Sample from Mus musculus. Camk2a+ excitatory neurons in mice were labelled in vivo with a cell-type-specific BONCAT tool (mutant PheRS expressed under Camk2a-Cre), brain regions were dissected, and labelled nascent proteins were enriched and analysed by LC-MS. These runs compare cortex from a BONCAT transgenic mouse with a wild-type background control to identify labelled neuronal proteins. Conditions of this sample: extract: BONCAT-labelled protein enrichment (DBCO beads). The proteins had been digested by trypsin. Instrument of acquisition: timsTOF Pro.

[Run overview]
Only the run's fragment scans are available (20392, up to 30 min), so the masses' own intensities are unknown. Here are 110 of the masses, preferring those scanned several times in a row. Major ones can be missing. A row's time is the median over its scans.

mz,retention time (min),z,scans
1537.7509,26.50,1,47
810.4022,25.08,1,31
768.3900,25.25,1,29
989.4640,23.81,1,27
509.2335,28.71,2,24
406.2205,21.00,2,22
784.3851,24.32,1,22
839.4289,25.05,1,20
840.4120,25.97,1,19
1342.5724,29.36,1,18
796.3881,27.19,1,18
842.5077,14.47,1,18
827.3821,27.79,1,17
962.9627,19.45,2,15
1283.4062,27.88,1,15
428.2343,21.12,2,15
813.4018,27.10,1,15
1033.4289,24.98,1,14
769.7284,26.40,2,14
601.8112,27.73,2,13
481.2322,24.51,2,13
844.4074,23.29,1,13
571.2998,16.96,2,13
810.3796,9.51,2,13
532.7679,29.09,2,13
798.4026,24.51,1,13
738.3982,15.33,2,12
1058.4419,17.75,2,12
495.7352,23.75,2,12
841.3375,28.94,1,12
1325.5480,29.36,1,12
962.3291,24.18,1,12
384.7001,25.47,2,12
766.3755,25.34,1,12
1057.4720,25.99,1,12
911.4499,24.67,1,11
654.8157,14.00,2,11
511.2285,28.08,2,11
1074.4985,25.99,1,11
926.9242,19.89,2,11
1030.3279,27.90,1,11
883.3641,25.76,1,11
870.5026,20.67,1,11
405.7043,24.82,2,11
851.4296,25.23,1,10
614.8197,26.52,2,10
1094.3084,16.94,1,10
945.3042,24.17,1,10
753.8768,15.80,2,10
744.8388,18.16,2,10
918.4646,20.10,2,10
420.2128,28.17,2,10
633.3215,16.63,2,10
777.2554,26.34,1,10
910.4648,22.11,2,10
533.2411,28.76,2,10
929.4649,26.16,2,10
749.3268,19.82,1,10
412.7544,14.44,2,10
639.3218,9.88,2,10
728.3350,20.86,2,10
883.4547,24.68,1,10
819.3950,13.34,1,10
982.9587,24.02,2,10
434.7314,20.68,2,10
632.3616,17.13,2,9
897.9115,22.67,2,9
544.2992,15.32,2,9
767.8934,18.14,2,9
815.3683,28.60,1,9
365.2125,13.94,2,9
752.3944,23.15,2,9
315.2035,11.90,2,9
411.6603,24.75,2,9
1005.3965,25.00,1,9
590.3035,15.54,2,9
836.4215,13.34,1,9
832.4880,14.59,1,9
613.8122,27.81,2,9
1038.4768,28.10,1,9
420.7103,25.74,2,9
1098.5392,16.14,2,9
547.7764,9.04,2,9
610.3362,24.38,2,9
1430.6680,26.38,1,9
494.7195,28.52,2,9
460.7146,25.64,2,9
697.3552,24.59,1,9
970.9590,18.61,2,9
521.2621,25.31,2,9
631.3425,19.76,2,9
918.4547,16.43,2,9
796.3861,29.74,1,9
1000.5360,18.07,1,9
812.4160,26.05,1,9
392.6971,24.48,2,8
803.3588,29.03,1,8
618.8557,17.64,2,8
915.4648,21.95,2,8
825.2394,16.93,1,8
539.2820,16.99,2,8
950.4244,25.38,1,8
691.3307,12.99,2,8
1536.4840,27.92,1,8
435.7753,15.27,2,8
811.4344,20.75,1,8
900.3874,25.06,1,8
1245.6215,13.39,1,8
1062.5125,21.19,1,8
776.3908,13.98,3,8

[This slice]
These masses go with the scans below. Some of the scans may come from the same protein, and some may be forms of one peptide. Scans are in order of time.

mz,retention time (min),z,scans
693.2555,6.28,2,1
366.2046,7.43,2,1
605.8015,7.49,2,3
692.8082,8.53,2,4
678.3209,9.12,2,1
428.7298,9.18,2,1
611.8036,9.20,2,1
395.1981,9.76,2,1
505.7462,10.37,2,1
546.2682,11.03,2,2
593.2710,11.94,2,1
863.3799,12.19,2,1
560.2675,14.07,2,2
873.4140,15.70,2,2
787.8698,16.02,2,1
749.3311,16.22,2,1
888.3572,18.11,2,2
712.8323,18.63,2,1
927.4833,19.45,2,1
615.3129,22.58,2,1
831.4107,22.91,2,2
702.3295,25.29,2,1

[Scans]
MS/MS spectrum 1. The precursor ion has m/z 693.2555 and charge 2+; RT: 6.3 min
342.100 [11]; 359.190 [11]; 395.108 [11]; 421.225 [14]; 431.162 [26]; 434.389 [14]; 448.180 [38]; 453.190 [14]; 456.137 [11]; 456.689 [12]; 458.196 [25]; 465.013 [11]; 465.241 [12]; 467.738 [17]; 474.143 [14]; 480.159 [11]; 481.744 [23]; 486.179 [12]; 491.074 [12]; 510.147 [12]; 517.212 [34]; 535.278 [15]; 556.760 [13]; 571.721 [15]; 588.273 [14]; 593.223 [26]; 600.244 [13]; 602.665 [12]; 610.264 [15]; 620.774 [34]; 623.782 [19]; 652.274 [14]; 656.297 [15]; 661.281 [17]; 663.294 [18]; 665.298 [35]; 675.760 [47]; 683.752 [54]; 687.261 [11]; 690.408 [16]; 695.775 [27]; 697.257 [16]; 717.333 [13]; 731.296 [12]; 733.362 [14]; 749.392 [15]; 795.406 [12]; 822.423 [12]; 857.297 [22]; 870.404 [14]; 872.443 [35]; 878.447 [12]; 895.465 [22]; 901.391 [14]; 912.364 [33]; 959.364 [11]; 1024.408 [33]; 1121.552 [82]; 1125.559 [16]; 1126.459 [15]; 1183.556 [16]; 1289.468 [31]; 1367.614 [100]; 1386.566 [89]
Fragment assignments: 665.298 (y6); 912.364 (y8); 456.689 (y8++); 474.143 (b5); 448.180 (y8-NH3++); 456.137 (b5-H2O)
Peptide: DEGGDSC[Carbamidomethyl]SGC[Carbamidomethyl]SVR (prob. 60%); or something else (prob. 40%)
Protein: WD repeat and FYVE domain-containing protein 3 (Wdfy3, Q6VNB8), if the peptide is right

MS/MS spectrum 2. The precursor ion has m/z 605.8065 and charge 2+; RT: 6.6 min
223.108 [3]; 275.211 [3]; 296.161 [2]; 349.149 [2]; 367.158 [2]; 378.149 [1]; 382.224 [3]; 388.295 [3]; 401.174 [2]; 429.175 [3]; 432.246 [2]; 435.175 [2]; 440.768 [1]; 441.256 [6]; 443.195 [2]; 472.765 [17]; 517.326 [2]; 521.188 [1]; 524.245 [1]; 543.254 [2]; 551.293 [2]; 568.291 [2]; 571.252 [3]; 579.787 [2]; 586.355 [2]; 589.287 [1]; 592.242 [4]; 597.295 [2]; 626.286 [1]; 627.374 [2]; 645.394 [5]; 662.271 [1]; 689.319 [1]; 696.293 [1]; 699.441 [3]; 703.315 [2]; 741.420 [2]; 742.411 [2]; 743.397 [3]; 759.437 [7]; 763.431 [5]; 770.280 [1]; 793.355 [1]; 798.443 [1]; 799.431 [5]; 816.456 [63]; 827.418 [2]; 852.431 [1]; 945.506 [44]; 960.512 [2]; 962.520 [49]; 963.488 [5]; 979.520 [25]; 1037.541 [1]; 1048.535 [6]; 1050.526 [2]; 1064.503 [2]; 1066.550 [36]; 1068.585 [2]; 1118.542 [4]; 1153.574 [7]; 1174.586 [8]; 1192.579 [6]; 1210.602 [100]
Fragment assignments: 275.211 (y2); 388.295 (y3); 517.326 (y4); 645.394 (y5); 759.437 (y6); 816.456 (y7); 979.520 (y8); 1066.550 (y9); 1153.574 (y10); 1064.503 (b10); 627.374 (y5-H2O); 741.420 (y6-H2O); 742.411 (y6-NH3); 798.443 (y7-H2O); 799.431 (y7-NH3); 1048.535 (y9-H2O); 568.291 (y10-H2O++); 524.245 (b10-NH3++); 597.295 (parent-NH3++); 1210.602 (parent); 429.175 (GNQE internal)
Peptide: GSSYGNQELKK (prob. 99%)
Protein: 1-acyl-sn-glycerol-3-phosphate acyltransferase gamma (Agpat3, Q9D517)

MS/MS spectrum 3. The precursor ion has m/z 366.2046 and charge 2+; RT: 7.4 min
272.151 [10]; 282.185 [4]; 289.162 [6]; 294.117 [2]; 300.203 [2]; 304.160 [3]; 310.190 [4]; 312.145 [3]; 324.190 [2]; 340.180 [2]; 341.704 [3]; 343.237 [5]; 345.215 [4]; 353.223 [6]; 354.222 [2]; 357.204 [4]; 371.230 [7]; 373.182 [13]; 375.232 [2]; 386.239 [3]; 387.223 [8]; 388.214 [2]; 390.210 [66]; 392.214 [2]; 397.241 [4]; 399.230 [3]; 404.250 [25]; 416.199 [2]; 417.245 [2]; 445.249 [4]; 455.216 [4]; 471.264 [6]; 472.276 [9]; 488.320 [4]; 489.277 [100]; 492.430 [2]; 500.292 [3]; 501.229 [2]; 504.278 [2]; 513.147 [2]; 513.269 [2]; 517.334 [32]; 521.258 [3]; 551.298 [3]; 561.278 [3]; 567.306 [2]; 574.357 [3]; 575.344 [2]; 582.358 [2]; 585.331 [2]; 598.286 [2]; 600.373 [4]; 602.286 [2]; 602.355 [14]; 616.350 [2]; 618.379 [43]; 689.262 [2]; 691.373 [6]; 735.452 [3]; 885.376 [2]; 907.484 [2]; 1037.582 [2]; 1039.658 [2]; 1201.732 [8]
Fragment assignments: 390.210 (y4); 489.277 (y5); 602.355 (y6); 399.230 (b4); 373.182 (y4-NH3); 471.264 (y5-H2O); 585.331 (y6-NH3); 324.190 (b3-H2O); 371.230 (a4); 357.204 (parent-H2O++)
Peptide: ELVGRAS (prob. 95%)
Protein: Protein diaphanous homolog 1 (Diaph1, O08808)

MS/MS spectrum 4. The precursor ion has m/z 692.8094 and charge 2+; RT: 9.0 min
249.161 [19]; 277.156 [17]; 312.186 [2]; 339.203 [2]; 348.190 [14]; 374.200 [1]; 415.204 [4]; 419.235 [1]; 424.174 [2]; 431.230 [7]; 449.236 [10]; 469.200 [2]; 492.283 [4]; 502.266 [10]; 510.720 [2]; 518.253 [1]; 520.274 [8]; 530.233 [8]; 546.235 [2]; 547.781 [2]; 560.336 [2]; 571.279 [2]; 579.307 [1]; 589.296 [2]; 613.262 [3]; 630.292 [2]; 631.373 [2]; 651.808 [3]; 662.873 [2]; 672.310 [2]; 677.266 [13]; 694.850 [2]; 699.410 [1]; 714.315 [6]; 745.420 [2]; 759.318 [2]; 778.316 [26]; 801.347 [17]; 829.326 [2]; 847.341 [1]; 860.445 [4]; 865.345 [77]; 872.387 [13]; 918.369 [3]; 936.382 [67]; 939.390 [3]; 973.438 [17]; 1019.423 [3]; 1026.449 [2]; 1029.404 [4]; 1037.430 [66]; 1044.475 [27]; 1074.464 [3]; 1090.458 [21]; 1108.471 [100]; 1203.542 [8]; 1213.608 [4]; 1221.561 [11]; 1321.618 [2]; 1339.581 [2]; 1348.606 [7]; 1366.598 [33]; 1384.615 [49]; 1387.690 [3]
Fragment assignments: nothing assigned
Peptide: none found

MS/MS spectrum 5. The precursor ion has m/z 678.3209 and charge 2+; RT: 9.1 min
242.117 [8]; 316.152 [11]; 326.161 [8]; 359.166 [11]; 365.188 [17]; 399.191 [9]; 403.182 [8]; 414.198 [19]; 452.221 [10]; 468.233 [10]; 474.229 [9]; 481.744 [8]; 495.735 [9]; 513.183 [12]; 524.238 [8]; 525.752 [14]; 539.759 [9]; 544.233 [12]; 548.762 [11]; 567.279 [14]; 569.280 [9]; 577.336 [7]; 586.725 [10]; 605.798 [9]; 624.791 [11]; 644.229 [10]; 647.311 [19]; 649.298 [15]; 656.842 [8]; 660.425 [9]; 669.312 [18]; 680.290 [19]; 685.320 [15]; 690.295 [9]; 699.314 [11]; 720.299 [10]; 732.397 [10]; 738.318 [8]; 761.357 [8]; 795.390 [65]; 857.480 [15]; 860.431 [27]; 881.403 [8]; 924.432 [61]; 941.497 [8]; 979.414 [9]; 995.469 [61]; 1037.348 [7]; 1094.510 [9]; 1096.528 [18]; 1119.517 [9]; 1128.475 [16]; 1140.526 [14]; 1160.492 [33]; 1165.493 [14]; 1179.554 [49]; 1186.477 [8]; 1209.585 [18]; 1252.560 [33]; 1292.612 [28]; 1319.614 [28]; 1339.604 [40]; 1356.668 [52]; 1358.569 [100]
Fragment assignments: 365.188 (y3); 452.221 (y4); 795.390 (y7); 924.432 (y8); 995.469 (y9); 1096.528 (y10); 548.762 (y10++); 690.295 (b7); 860.431 (y8-CH4SO); 539.759 (y10-H2O++); 1179.554 (y11-H2O); 242.117 (b3-H2O); 414.198 (b5-H2O); 669.312 (parent-H2O++); 403.182 (TTAE internal)
Peptide: ASTTAEETISAM[Oxidation]K (prob. 99%)
Protein: ABC-type oligopeptide transporter ABCB9 (Abcb9, Q9JJ59)

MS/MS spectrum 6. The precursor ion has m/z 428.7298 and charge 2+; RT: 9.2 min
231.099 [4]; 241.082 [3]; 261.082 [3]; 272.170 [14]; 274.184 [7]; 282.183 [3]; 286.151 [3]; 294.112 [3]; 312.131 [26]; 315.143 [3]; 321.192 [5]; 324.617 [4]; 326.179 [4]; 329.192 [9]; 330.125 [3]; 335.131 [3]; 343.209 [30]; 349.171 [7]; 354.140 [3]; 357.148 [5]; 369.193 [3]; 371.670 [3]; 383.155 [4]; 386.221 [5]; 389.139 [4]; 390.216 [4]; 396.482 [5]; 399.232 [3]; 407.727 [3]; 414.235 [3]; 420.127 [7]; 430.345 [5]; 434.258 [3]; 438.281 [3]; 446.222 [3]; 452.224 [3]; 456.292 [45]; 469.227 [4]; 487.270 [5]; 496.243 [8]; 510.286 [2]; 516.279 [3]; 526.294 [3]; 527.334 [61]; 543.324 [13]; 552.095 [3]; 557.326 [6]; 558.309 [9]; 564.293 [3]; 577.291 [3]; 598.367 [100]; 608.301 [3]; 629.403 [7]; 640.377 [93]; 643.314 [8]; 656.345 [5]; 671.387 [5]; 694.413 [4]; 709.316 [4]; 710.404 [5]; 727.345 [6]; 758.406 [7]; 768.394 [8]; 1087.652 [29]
Fragment assignments: 272.170 (y2); 343.209 (y3); 456.292 (y4); 527.334 (y5); 598.367 (y6); 330.125 (b3); 326.179 (y3-NH3); 438.281 (y4-H2O); 241.082 (b2-H2O); 383.155 (b4-H2O); 496.243 (b5-H2O); 231.099 (a2); 282.183 (LAP internal)
Peptide: EEAALAPR (prob. 99%)
Protein: Glutamate receptor ionotropic, NMDA 2B (Grin2b, Q01097)

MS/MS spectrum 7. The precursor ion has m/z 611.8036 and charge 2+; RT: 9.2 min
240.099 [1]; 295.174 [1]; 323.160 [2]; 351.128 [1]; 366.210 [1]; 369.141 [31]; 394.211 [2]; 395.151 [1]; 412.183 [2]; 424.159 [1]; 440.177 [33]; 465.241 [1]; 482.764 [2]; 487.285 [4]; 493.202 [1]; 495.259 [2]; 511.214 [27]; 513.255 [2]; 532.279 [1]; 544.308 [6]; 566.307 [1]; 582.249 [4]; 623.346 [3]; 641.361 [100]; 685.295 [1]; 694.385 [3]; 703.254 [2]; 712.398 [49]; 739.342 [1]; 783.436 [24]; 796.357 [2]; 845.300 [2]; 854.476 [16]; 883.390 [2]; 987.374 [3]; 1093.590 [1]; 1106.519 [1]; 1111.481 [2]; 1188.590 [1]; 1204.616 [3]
Fragment assignments: 487.285 (y5); 544.308 (y6); 641.361 (y7); 712.398 (y8); 783.436 (y9); 854.476 (y10); 369.141 (b3); 440.177 (b4); 511.214 (b5); 582.249 (b6); 623.346 (y7-H2O); 694.385 (y8-H2O); 482.764 (y11-H2O++); 351.128 (b3-H2O); 493.202 (b5-H2O); 412.183 (a4); 394.211 (PGPAA internal); 495.259 (PGPAAT internal)
Peptide: [Gln->pyro-Glu]-QEQAAAPGPAATK (prob. 99%)
Protein: Cell cycle exit and neuronal differentiation protein 1 (Cend1, Q9JKC6)

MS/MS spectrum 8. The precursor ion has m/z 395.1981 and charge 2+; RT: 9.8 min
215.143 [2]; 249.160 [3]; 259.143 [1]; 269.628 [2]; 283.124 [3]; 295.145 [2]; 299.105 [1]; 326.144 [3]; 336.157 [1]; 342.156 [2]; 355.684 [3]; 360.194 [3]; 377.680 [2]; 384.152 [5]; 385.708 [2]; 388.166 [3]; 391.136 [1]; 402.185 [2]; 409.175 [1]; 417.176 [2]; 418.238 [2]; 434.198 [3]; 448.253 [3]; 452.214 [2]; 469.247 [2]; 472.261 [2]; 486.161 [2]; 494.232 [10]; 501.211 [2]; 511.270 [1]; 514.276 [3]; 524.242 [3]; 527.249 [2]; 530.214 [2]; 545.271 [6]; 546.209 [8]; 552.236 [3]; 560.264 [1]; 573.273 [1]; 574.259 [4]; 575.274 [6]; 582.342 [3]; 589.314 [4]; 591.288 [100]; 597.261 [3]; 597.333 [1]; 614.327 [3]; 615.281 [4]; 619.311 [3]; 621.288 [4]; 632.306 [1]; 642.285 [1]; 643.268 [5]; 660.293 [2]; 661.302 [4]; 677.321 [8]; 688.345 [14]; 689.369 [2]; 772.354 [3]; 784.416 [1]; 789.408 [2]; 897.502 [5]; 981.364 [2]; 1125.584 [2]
Fragment assignments: 494.232 (y4); 591.288 (y5); 688.345 (y6); 615.281 (b6); 573.273 (y5-H2O); 574.259 (y5-NH3); 336.157 (y6-NH3++); 597.261 (b6-H2O); 417.176 (PGFD internal)
Peptide: TPPGFDR (prob. 65%); or something else (prob. 35%)
Protein: Dolichyl-diphosphooligosaccharide--protein glycosyltransferase subunit STT3B (Stt3b, Q3TDQ1), if the peptide is right

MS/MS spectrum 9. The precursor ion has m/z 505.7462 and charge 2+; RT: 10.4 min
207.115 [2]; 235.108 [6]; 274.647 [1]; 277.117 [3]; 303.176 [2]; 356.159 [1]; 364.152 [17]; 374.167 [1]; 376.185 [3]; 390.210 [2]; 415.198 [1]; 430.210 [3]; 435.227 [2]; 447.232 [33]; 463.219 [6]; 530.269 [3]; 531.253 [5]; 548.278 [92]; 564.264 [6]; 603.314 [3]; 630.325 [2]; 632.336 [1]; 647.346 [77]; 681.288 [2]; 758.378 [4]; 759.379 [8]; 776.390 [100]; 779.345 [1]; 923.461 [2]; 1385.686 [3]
Fragment assignments: 303.176 (y2); 390.210 (y3); 447.232 (y4); 548.278 (y5); 274.647 (y5++); 647.346 (y6); 776.390 (y7); 923.461 (y8); 235.108 (b2); 364.152 (b3); 463.219 (b4); 564.264 (b5); 430.210 (y4-NH3); 530.269 (y5-H2O); 531.253 (y5-NH3); 630.325 (y6-NH3); 758.378 (y7-H2O); 207.115 (a2); 435.227 (a4); 277.117 (FE internal); 374.167 (TGSQ internal); 376.185 (FEV internal)
Peptide: SFEVTGSQR (prob. 99%)
Protein: Ryanodine receptor 2, cardiac (Ryr2, A0A1Y7VJP1)

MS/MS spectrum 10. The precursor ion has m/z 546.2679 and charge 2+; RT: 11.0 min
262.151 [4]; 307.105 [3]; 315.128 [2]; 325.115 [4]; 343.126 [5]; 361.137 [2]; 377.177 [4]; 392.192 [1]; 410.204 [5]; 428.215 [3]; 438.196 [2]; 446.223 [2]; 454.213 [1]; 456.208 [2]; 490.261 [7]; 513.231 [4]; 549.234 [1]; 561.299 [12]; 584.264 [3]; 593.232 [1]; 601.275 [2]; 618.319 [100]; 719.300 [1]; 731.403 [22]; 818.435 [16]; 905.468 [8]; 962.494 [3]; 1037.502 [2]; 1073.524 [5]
Fragment assignments: 262.151 (y2); 377.177 (y3); 490.261 (y4); 561.299 (y5); 618.319 (y6); 731.403 (y7); 818.435 (y8); 905.468 (y9); 962.494 (y10); 361.137 (b4); 343.126 (b4-H2O); 456.208 (b5-H2O); 513.231 (b6-H2O); 584.264 (b7-H2O)
Peptide: EGSSIGAIDSR (prob. 99%)
Protein: Citrate synthase, mitochondrial (Cs, Q9CZU6)

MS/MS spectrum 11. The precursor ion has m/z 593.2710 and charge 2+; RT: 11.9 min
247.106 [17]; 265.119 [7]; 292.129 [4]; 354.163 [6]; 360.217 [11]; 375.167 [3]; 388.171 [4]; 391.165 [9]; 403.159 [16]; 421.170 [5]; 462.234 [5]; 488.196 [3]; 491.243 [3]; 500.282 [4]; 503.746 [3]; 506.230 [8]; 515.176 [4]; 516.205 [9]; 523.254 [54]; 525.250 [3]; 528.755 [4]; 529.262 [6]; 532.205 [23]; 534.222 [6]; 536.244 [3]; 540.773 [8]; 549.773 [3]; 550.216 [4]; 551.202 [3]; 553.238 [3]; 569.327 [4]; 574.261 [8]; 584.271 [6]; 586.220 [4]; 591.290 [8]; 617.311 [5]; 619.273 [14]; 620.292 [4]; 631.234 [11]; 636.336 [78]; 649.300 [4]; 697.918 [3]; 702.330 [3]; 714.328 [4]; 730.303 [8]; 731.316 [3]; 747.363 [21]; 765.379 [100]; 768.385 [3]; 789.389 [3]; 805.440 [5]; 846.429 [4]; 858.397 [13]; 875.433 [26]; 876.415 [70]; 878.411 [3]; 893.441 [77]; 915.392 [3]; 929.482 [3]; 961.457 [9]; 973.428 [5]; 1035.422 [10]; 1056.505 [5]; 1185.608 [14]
Fragment assignments: 360.217 (y3); 523.254 (y4); 636.336 (y5); 765.379 (y6); 893.441 (y7); 1056.505 (y8); 528.755 (y8++); 421.170 (b3); 550.216 (b4); 506.230 (y4-NH3); 747.363 (y6-H2O); 875.433 (y7-H2O); 876.415 (y7-NH3); 403.159 (b3-H2O); 532.205 (b4-H2O); 265.119 (a2); 584.271 (parent-H2O++); 292.129 (YQ internal); 391.165 (LM[Dioxidation]N internal); 534.222 (QELM[Dioxidation] internal)
Peptide: EYQELM[Dioxidation]NVK (prob. 90%)
Protein: Keratin, type II cytoskeletal 6A (KRT6A, P02538, Homo sapiens) (or a close relative), a common contaminant

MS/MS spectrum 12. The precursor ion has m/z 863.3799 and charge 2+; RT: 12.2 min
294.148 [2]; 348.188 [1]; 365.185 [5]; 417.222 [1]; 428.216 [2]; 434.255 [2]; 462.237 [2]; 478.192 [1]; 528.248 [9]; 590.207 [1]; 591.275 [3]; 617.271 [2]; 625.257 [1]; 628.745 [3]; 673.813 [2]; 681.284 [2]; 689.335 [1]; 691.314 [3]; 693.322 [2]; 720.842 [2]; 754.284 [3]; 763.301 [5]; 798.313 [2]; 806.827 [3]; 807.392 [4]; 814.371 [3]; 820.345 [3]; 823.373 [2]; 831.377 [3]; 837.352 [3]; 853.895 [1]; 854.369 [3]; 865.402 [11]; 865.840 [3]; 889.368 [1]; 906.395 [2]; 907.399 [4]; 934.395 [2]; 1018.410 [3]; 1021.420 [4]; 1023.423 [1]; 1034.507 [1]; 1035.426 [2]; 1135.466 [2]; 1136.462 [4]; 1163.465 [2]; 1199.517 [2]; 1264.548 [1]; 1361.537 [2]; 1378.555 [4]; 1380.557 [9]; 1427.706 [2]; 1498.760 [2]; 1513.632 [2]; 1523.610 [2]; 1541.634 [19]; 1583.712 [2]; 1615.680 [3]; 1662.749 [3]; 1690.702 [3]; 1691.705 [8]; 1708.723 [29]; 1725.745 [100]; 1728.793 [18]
Fragment assignments: 294.148 (y2); 365.185 (y3); 528.248 (y4); 691.314 (y5); 906.395 (y7); 1021.420 (y8); 1135.466 (y9); 1378.555 (y11); 1541.634 (y12); 806.827 (y13++); 348.188 (b3); 462.237 (b4); 591.275 (b5); 820.345 (b7); 934.395 (b8); 1035.426 (b9); 889.368 (y7-NH3); 1361.537 (y11-NH3); 1523.610 (y12-H2O); 798.313 (y13-NH3++); 1018.410 (b9-NH3); 831.377 (parent-CH4SO++); 854.369 (parent-H2O++); 1725.745 (parent); 478.192 (AYNE internal)
Peptide: LAYNENDNTYYAM[Oxidation]K (prob. 99%)
Protein: Calcium/calmodulin-dependent protein kinase kinase 2 (Camkk2, Q8C078)

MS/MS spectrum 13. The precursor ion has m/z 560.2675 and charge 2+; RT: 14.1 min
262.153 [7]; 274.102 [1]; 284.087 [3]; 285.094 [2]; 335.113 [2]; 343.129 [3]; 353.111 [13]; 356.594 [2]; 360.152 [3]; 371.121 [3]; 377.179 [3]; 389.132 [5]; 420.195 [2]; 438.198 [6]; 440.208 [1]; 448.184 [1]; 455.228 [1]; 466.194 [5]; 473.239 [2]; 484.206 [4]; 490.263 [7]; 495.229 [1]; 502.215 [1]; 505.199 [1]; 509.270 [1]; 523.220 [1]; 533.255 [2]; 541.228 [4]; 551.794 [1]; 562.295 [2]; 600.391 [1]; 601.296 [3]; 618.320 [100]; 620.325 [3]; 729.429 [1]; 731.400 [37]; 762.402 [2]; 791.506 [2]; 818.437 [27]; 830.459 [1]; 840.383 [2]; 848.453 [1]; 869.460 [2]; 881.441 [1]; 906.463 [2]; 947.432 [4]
Against scan 10, the neutral mass is about 28.00 Da heavier. Shared peaks include scan 10's y2, y3, y4, y6, y7 and y8. Moved by the same mass: scan 10's b4 to 389.132.
Fragment assignments: 262.153 (y2); 377.179 (y3); 490.263 (y4); 618.320 (y6); 731.400 (y7); 818.437 (y8); 389.132 (b4); 502.215 (b5); 360.152 (y3-NH3); 473.239 (y4-NH3); 601.296 (y6-NH3); 284.087 (b3-H2O); 371.121 (b4-H2O); 484.206 (b5-H2O); 541.228 (b6-H2O); 840.383 (b9-H2O); 274.102 (a3)
Peptide: [Formyl]-EGSSIGAIDSR (prob. 80%); or EGS[Formyl]SIGAIDSR (prob. 5%)
Protein: Citrate synthase, mitochondrial (Cs, Q9CZU6)

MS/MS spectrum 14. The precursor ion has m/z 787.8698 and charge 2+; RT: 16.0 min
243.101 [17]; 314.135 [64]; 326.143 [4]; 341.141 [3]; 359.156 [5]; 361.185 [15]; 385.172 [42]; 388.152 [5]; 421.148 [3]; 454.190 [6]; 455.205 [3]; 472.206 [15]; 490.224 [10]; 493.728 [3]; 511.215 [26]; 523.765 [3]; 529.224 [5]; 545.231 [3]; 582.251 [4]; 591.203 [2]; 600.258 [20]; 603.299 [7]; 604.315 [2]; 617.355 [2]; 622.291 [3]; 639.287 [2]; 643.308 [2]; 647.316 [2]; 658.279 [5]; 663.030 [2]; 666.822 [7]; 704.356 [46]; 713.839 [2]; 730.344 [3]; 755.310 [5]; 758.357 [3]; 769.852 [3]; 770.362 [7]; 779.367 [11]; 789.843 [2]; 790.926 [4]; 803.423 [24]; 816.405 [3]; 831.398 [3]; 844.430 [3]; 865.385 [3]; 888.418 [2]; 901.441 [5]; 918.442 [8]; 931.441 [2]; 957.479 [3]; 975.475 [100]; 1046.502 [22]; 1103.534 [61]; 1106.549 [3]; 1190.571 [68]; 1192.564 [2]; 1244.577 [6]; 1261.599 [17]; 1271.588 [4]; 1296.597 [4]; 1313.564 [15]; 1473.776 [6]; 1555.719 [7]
Fragment assignments: 361.185 (y3); 490.224 (y4); 603.299 (y5); 704.356 (y6); 803.423 (y7); 918.442 (y8); 975.475 (y9); 1046.502 (y10); 523.765 (y10++); 1103.534 (y11); 1190.571 (y12); 1261.599 (y13); 666.822 (y14++); 243.101 (b2); 314.135 (b3); 385.172 (b4); 472.206 (b5); 529.224 (b6); 600.258 (b7); 1271.588 (b14); 901.441 (y8-NH3); 957.479 (y9-H2O); 1244.577 (y13-NH3); 622.291 (y13-H2O++); 454.190 (b5-H2O); 511.215 (b6-H2O); 582.251 (b7-H2O); 779.367 (parent-NH3++); 359.156 (EAAS internal)
Peptide: [Acetyl]-AEAASGAGDVTLEGER (prob. 99%)
Protein: Anoctamin-8 (Ano8, Q6PB70)

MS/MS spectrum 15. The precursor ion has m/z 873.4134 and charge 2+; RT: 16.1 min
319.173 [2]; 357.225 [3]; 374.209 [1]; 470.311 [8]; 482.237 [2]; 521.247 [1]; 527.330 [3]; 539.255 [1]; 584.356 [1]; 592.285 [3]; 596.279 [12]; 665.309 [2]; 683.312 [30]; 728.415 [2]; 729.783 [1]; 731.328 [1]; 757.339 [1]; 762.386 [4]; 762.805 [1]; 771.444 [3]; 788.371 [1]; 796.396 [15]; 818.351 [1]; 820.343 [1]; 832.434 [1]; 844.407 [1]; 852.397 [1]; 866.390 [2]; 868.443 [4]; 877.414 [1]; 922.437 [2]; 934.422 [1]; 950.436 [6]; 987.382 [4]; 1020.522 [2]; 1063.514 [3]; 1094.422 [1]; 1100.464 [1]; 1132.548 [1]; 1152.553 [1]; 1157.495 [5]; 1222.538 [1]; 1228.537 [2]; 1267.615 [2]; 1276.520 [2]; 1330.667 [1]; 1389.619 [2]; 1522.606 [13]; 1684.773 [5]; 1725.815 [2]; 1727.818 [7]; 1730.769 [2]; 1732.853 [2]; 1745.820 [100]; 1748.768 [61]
Fragment assignments: 319.173 (y3); 482.237 (y4); 539.255 (y5); 596.279 (y6); 683.312 (y7); 796.396 (y8); 1276.520 (y14); 1389.619 (y15); 357.225 (b3); 470.311 (b4); 527.330 (b5); 584.356 (b6); 950.436 (b10); 1063.514 (b11); 521.247 (y5-H2O); 1132.548 (b12-H2O); 922.437 (a10); 1745.820 (parent)
Peptide: RISIGGGSC[Trioxidation]AISGGYGSR (prob. 85%); or something else (prob. 15%)
Protein: Keratin, type II cytoskeletal 6A (KRT6A, P02538, Homo sapiens) (or a close relative), a common contaminant

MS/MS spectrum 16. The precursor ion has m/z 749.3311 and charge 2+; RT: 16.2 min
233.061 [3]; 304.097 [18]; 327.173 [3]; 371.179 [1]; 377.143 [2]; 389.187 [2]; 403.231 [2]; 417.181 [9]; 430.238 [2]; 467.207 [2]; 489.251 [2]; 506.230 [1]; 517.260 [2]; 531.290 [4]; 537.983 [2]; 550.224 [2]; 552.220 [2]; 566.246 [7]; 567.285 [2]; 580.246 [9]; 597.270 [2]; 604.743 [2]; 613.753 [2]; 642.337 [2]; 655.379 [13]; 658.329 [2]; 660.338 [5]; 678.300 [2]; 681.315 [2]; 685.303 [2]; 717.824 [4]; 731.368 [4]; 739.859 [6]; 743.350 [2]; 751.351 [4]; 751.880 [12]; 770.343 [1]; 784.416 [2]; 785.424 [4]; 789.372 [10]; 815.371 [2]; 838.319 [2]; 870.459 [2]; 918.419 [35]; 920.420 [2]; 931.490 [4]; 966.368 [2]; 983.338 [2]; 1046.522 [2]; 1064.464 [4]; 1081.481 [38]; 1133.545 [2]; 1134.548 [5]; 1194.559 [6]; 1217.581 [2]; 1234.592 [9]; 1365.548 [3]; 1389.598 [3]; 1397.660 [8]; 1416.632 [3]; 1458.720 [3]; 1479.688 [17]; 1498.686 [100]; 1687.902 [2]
Fragment assignments: 403.231 (y3); 531.290 (y4); 660.338 (y5); 789.372 (y6); 918.419 (y7); 1081.481 (y8); 1194.559 (y9); 233.061 (b2); 304.097 (b3); 417.181 (b4); 580.246 (b5); 1064.464 (y8-NH3); 389.187 (a4)
Peptide: [Formyl]-GM[Oxidation]ALYEEEQVER (prob. 85%); or something else (prob. 15%)
Protein: Rabphilin-3A (Rph3a, P47708)

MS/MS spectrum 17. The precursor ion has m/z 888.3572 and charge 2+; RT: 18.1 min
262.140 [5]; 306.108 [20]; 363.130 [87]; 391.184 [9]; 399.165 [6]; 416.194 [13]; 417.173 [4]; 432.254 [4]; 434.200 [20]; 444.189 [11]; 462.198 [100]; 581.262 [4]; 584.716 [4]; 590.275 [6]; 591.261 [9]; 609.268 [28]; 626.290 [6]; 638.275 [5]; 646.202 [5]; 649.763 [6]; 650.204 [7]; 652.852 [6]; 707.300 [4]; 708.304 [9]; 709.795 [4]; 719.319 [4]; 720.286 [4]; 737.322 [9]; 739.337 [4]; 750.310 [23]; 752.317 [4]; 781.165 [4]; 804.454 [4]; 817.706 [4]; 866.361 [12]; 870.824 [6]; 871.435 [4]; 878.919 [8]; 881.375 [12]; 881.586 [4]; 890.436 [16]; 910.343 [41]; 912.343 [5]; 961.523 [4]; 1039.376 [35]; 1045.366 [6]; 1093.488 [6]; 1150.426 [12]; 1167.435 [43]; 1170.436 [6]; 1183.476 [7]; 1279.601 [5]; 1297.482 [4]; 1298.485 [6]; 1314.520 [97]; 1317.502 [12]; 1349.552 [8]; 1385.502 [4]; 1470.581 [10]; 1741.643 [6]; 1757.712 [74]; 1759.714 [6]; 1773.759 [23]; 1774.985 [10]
Fragment assignments: 262.140 (y2); 391.184 (y3); 590.275 (y5); 750.310 (y6); 910.343 (y7); 1039.376 (y8); 1167.435 (y9); 1314.520 (y10); 707.300 (y11++); 1470.581 (y12); 306.108 (b2); 363.130 (b3); 462.198 (b4); 609.268 (b5); 737.322 (b6); 866.361 (b7); 1385.502 (b11); 1150.426 (y9-NH3); 444.189 (b4-H2O); 591.261 (b5-H2O); 719.319 (b6-H2O); 720.286 (b6-NH3); 1297.482 (b10-NH3); 434.200 (a4); 1298.485 (b10-NH3 isotope)
Peptide: [Formyl]-YNGVFQEC[Carbamidomethyl]C[Carbamidomethyl]QAEDK (prob. 90%)
Protein: Albumin (ALB, P02769, Bos taurus), a common contaminant

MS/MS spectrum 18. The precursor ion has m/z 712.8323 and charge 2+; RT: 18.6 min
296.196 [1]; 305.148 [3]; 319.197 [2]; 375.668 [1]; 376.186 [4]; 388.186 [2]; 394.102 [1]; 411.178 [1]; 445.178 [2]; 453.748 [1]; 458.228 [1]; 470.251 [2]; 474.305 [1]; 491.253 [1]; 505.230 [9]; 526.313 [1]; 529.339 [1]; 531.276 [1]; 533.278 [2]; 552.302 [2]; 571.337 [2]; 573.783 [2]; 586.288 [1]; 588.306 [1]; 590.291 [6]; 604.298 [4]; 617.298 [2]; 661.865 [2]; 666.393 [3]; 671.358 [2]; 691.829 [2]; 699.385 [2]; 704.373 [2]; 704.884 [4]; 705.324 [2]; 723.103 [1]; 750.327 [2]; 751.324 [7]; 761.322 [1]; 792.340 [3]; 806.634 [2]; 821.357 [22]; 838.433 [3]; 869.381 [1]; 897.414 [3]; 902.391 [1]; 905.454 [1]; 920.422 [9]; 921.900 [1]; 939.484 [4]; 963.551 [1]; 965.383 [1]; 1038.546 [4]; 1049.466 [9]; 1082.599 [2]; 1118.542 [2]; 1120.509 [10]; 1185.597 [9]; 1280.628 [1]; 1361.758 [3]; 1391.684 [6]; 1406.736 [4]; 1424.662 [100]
Fragment assignments: 533.278 (y4); 590.291 (y5); 750.327 (y6); 375.668 (y6++); 821.357 (y7); 411.178 (y7++); 920.422 (y8); 1049.466 (y9); 1120.509 (y10); 617.298 (y11++); 305.148 (b2); 376.186 (b3); 505.230 (b4); 604.298 (b5); 586.288 (b5-H2O)
Peptide: [Formyl]-YLAEVAC[Carbamidomethyl]GDDRK (prob. 85%); or something else (prob. 15%)
Protein: 14-3-3 protein theta (Ywhaq, P68254)

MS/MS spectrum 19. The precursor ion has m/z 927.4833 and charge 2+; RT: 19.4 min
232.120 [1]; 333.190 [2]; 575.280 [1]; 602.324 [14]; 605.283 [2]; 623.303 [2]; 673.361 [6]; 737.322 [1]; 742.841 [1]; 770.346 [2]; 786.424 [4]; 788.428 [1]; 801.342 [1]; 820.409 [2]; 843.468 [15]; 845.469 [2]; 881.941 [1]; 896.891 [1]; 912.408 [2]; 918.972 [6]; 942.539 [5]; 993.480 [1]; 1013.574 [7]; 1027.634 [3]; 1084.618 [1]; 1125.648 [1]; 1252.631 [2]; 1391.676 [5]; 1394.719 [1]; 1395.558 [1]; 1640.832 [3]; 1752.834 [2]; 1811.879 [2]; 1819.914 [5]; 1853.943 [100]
Fragment assignments: 333.190 (y3); 602.324 (y6); 673.361 (y7); 843.468 (y9); 942.539 (y10); 1013.574 (y11); 1084.618 (y12); 1394.719 (y14); 820.409 (y17++); 623.303 (b6); 770.346 (b7); 912.408 (b9); 1252.631 (b13); 605.283 (b6-H2O); 993.480 (b10-H2O); 918.972 (parent-NH3++); 1853.943 (parent)
Peptide: TIGSTYM[Oxidation]AAVGLAPTAGTR (prob. 90%)
Protein: Adenylate cyclase type 1 (Adcy1, O88444)

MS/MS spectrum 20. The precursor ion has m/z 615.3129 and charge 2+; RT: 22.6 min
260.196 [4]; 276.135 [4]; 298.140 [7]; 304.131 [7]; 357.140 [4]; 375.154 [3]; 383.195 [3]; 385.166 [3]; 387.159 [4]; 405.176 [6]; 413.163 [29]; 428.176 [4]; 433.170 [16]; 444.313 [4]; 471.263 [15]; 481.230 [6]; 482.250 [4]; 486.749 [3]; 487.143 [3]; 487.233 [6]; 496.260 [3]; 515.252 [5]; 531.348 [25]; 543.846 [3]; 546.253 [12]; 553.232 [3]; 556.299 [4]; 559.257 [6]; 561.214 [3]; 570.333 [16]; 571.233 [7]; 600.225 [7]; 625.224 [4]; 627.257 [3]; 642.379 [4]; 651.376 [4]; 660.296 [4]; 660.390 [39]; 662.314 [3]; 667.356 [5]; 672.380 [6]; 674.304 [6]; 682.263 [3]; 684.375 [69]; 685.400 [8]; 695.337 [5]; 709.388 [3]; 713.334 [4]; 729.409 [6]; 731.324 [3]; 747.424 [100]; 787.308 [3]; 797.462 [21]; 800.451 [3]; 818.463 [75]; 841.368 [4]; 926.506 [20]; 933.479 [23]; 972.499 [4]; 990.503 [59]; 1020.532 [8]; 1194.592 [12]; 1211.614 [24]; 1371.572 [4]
Fragment assignments: 471.263 (y4); 570.333 (y5); 684.375 (y6); 797.462 (y7); 926.506 (y8); 304.131 (b2); 433.170 (b3); 546.253 (b4); 660.296 (b5); 667.356 (y6-NH3); 276.135 (a2); 405.176 (a3)
Peptide: [Formyl]-FQELNVQAPR (prob. 85%); or something else (prob. 15%)
Protein: Leucine-rich glioma-inactivated protein 1 (Lgi1, Q9JIA1)

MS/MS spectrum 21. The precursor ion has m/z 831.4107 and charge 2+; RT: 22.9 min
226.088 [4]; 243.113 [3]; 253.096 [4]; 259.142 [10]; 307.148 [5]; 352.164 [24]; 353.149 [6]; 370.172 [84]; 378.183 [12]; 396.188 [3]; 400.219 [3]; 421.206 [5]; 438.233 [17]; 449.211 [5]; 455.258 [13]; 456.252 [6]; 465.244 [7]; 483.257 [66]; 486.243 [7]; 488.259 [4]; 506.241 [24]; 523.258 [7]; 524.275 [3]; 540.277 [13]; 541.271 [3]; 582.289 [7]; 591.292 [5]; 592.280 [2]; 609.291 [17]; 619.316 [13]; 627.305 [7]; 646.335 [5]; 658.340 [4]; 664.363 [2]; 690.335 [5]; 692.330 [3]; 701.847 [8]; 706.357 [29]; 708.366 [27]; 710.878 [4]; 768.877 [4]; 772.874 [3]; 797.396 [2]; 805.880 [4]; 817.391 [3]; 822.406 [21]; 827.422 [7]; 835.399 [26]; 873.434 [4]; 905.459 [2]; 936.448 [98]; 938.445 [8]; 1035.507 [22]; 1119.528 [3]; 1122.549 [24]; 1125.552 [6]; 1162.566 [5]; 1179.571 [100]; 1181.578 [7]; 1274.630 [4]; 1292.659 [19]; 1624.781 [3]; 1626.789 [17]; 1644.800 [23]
Fragment assignments: 307.148 (y2); 378.183 (y3); 506.241 (y4); 619.316 (y5); 706.357 (y6); 835.399 (y7); 936.448 (y8); 1035.507 (y9); 1122.549 (y10); 1179.571 (y11); 1292.659 (y12); 370.172 (b3); 483.257 (b4); 540.277 (b5); 627.305 (b6); 827.422 (b8); 817.391 (y7-H2O); 1274.630 (y12-H2O); 701.847 (y13-H2O++); 352.164 (b3-H2O); 353.149 (b3-NH3); 465.244 (b4-H2O); 523.258 (b5-NH3); 609.291 (b6-H2O); 708.366 (b7-H2O); 938.445 (b9-H2O); 822.406 (parent-H2O++); 400.219 (SLQA internal)
Peptide: [Formyl]-VNQIGSVTESLQAC[Carbamidomethyl]K (prob. 45%); or [Formyl]-VNQIGSVTESIQAC[Carbamidomethyl]K (prob. 45%); or something else (prob. 10%)
Protein: Alpha-enolase (Eno1, P17182) (or a close relative)

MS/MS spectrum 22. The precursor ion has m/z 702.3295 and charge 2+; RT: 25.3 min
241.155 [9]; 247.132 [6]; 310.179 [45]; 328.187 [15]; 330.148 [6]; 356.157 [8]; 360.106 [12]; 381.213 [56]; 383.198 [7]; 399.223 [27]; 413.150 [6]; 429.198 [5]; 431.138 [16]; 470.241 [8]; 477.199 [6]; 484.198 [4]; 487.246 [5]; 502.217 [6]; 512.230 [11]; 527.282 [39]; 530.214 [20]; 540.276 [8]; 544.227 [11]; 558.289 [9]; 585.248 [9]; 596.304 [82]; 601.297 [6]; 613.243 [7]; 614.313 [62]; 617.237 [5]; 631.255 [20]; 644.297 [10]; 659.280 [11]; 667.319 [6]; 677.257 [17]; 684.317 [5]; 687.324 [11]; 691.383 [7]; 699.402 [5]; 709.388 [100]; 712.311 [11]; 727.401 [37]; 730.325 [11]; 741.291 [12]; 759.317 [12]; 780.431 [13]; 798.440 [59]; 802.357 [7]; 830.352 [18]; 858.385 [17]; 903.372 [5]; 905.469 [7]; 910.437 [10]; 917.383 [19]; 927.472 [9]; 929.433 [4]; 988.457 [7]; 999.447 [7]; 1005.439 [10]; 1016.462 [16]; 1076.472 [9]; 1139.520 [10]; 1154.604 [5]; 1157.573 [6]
Fragment assignments: 247.132 (y2); 677.257 (y6); 1005.439 (y9); 1076.472 (y10); 241.155 (b2); 328.187 (b3); 399.223 (b4); 527.282 (b5); 614.313 (b6); 727.401 (b7); 798.440 (b8); 927.472 (b9); 310.179 (b3-H2O); 381.213 (b4-H2O); 596.304 (b6-H2O); 709.388 (b7-H2O); 780.431 (b8-H2O); 1139.520 (b11-H2O); 699.402 (a7); 360.106 (EDD internal); 429.198 (LAED internal); 431.138 (AEDD internal)
Peptide: [Formyl]-IVSAQSLAEDDVE (prob. 90%)
Protein: Mitochondrial import receptor subunit TOM20 homolog (Tomm20, Q9DCC8)

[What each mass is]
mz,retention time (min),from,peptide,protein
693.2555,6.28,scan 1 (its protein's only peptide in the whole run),DEGGDSC[Carbamidomethyl]SGC[Carbamidomethyl]SVR (uncertain),"Wdfy3, if the peptide is right (rests on one peptide)"
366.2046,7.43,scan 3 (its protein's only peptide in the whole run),ELVGRAS,Diaph1 (rests on one peptide)
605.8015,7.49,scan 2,GSSYGNQELKK,Agpat3
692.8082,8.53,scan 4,no label,-
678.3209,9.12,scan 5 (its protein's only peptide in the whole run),ASTTAEETISAM[Oxidation]K,Abcb9 (rests on one peptide)
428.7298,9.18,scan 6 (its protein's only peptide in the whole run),EEAALAPR,Grin2b (rests on one peptide)
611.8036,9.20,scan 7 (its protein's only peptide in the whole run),[Gln->pyro-Glu]-QEQAAAPGPAATK,Cend1 (rests on one peptide)
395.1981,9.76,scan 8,TPPGFDR (uncertain),"Stt3b, if the peptide is right"
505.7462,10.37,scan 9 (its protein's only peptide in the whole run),SFEVTGSQR,Ryr2 (rests on one peptide)
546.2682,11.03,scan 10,EGSSIGAIDSR,Cs
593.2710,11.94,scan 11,EYQELM[Dioxidation]NVK,"KRT6A of Homo sapiens (or a close relative), a contaminant"
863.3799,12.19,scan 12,LAYNENDNTYYAM[Oxidation]K,Camkk2
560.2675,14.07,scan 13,[Formyl]-EGSSIGAIDSR (site uncertain),Cs
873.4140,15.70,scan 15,RISIGGGSC[Trioxidation]AISGGYGSR,"KRT6A of Homo sapiens (or a close relative), a contaminant"
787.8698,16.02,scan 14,[Acetyl]-AEAASGAGDVTLEGER,Ano8
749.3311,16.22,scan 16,[Formyl]-GM[Oxidation]ALYEEEQVER,Rph3a
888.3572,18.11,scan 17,[Formyl]-YNGVFQEC[Carbamidomethyl]C[Carbamidomethyl]QAEDK,"ALB of Bos taurus, a contaminant"
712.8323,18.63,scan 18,[Formyl]-YLAEVAC[Carbamidomethyl]GDDRK,Ywhaq
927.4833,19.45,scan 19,TIGSTYM[Oxidation]AAVGLAPTAGTR,Adcy1
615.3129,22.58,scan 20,[Formyl]-FQELNVQAPR,Lgi1
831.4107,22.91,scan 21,[Formyl]-VNQIGSVTESLQAC[Carbamidomethyl]K (I or L uncertain),Eno1 (or a close relative)
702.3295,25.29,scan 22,[Formyl]-IVSAQSLAEDDVE,Tomm20

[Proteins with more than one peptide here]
- Scans 11 and 15: 2 peptides of Keratin, type II cytoskeletal 6A (KRT6A, P02538, Homo sapiens), a common contaminant. These scans cover residues 69-86 and 447-455 of its 564 residues. 1 of the peptides could also come from a close relative.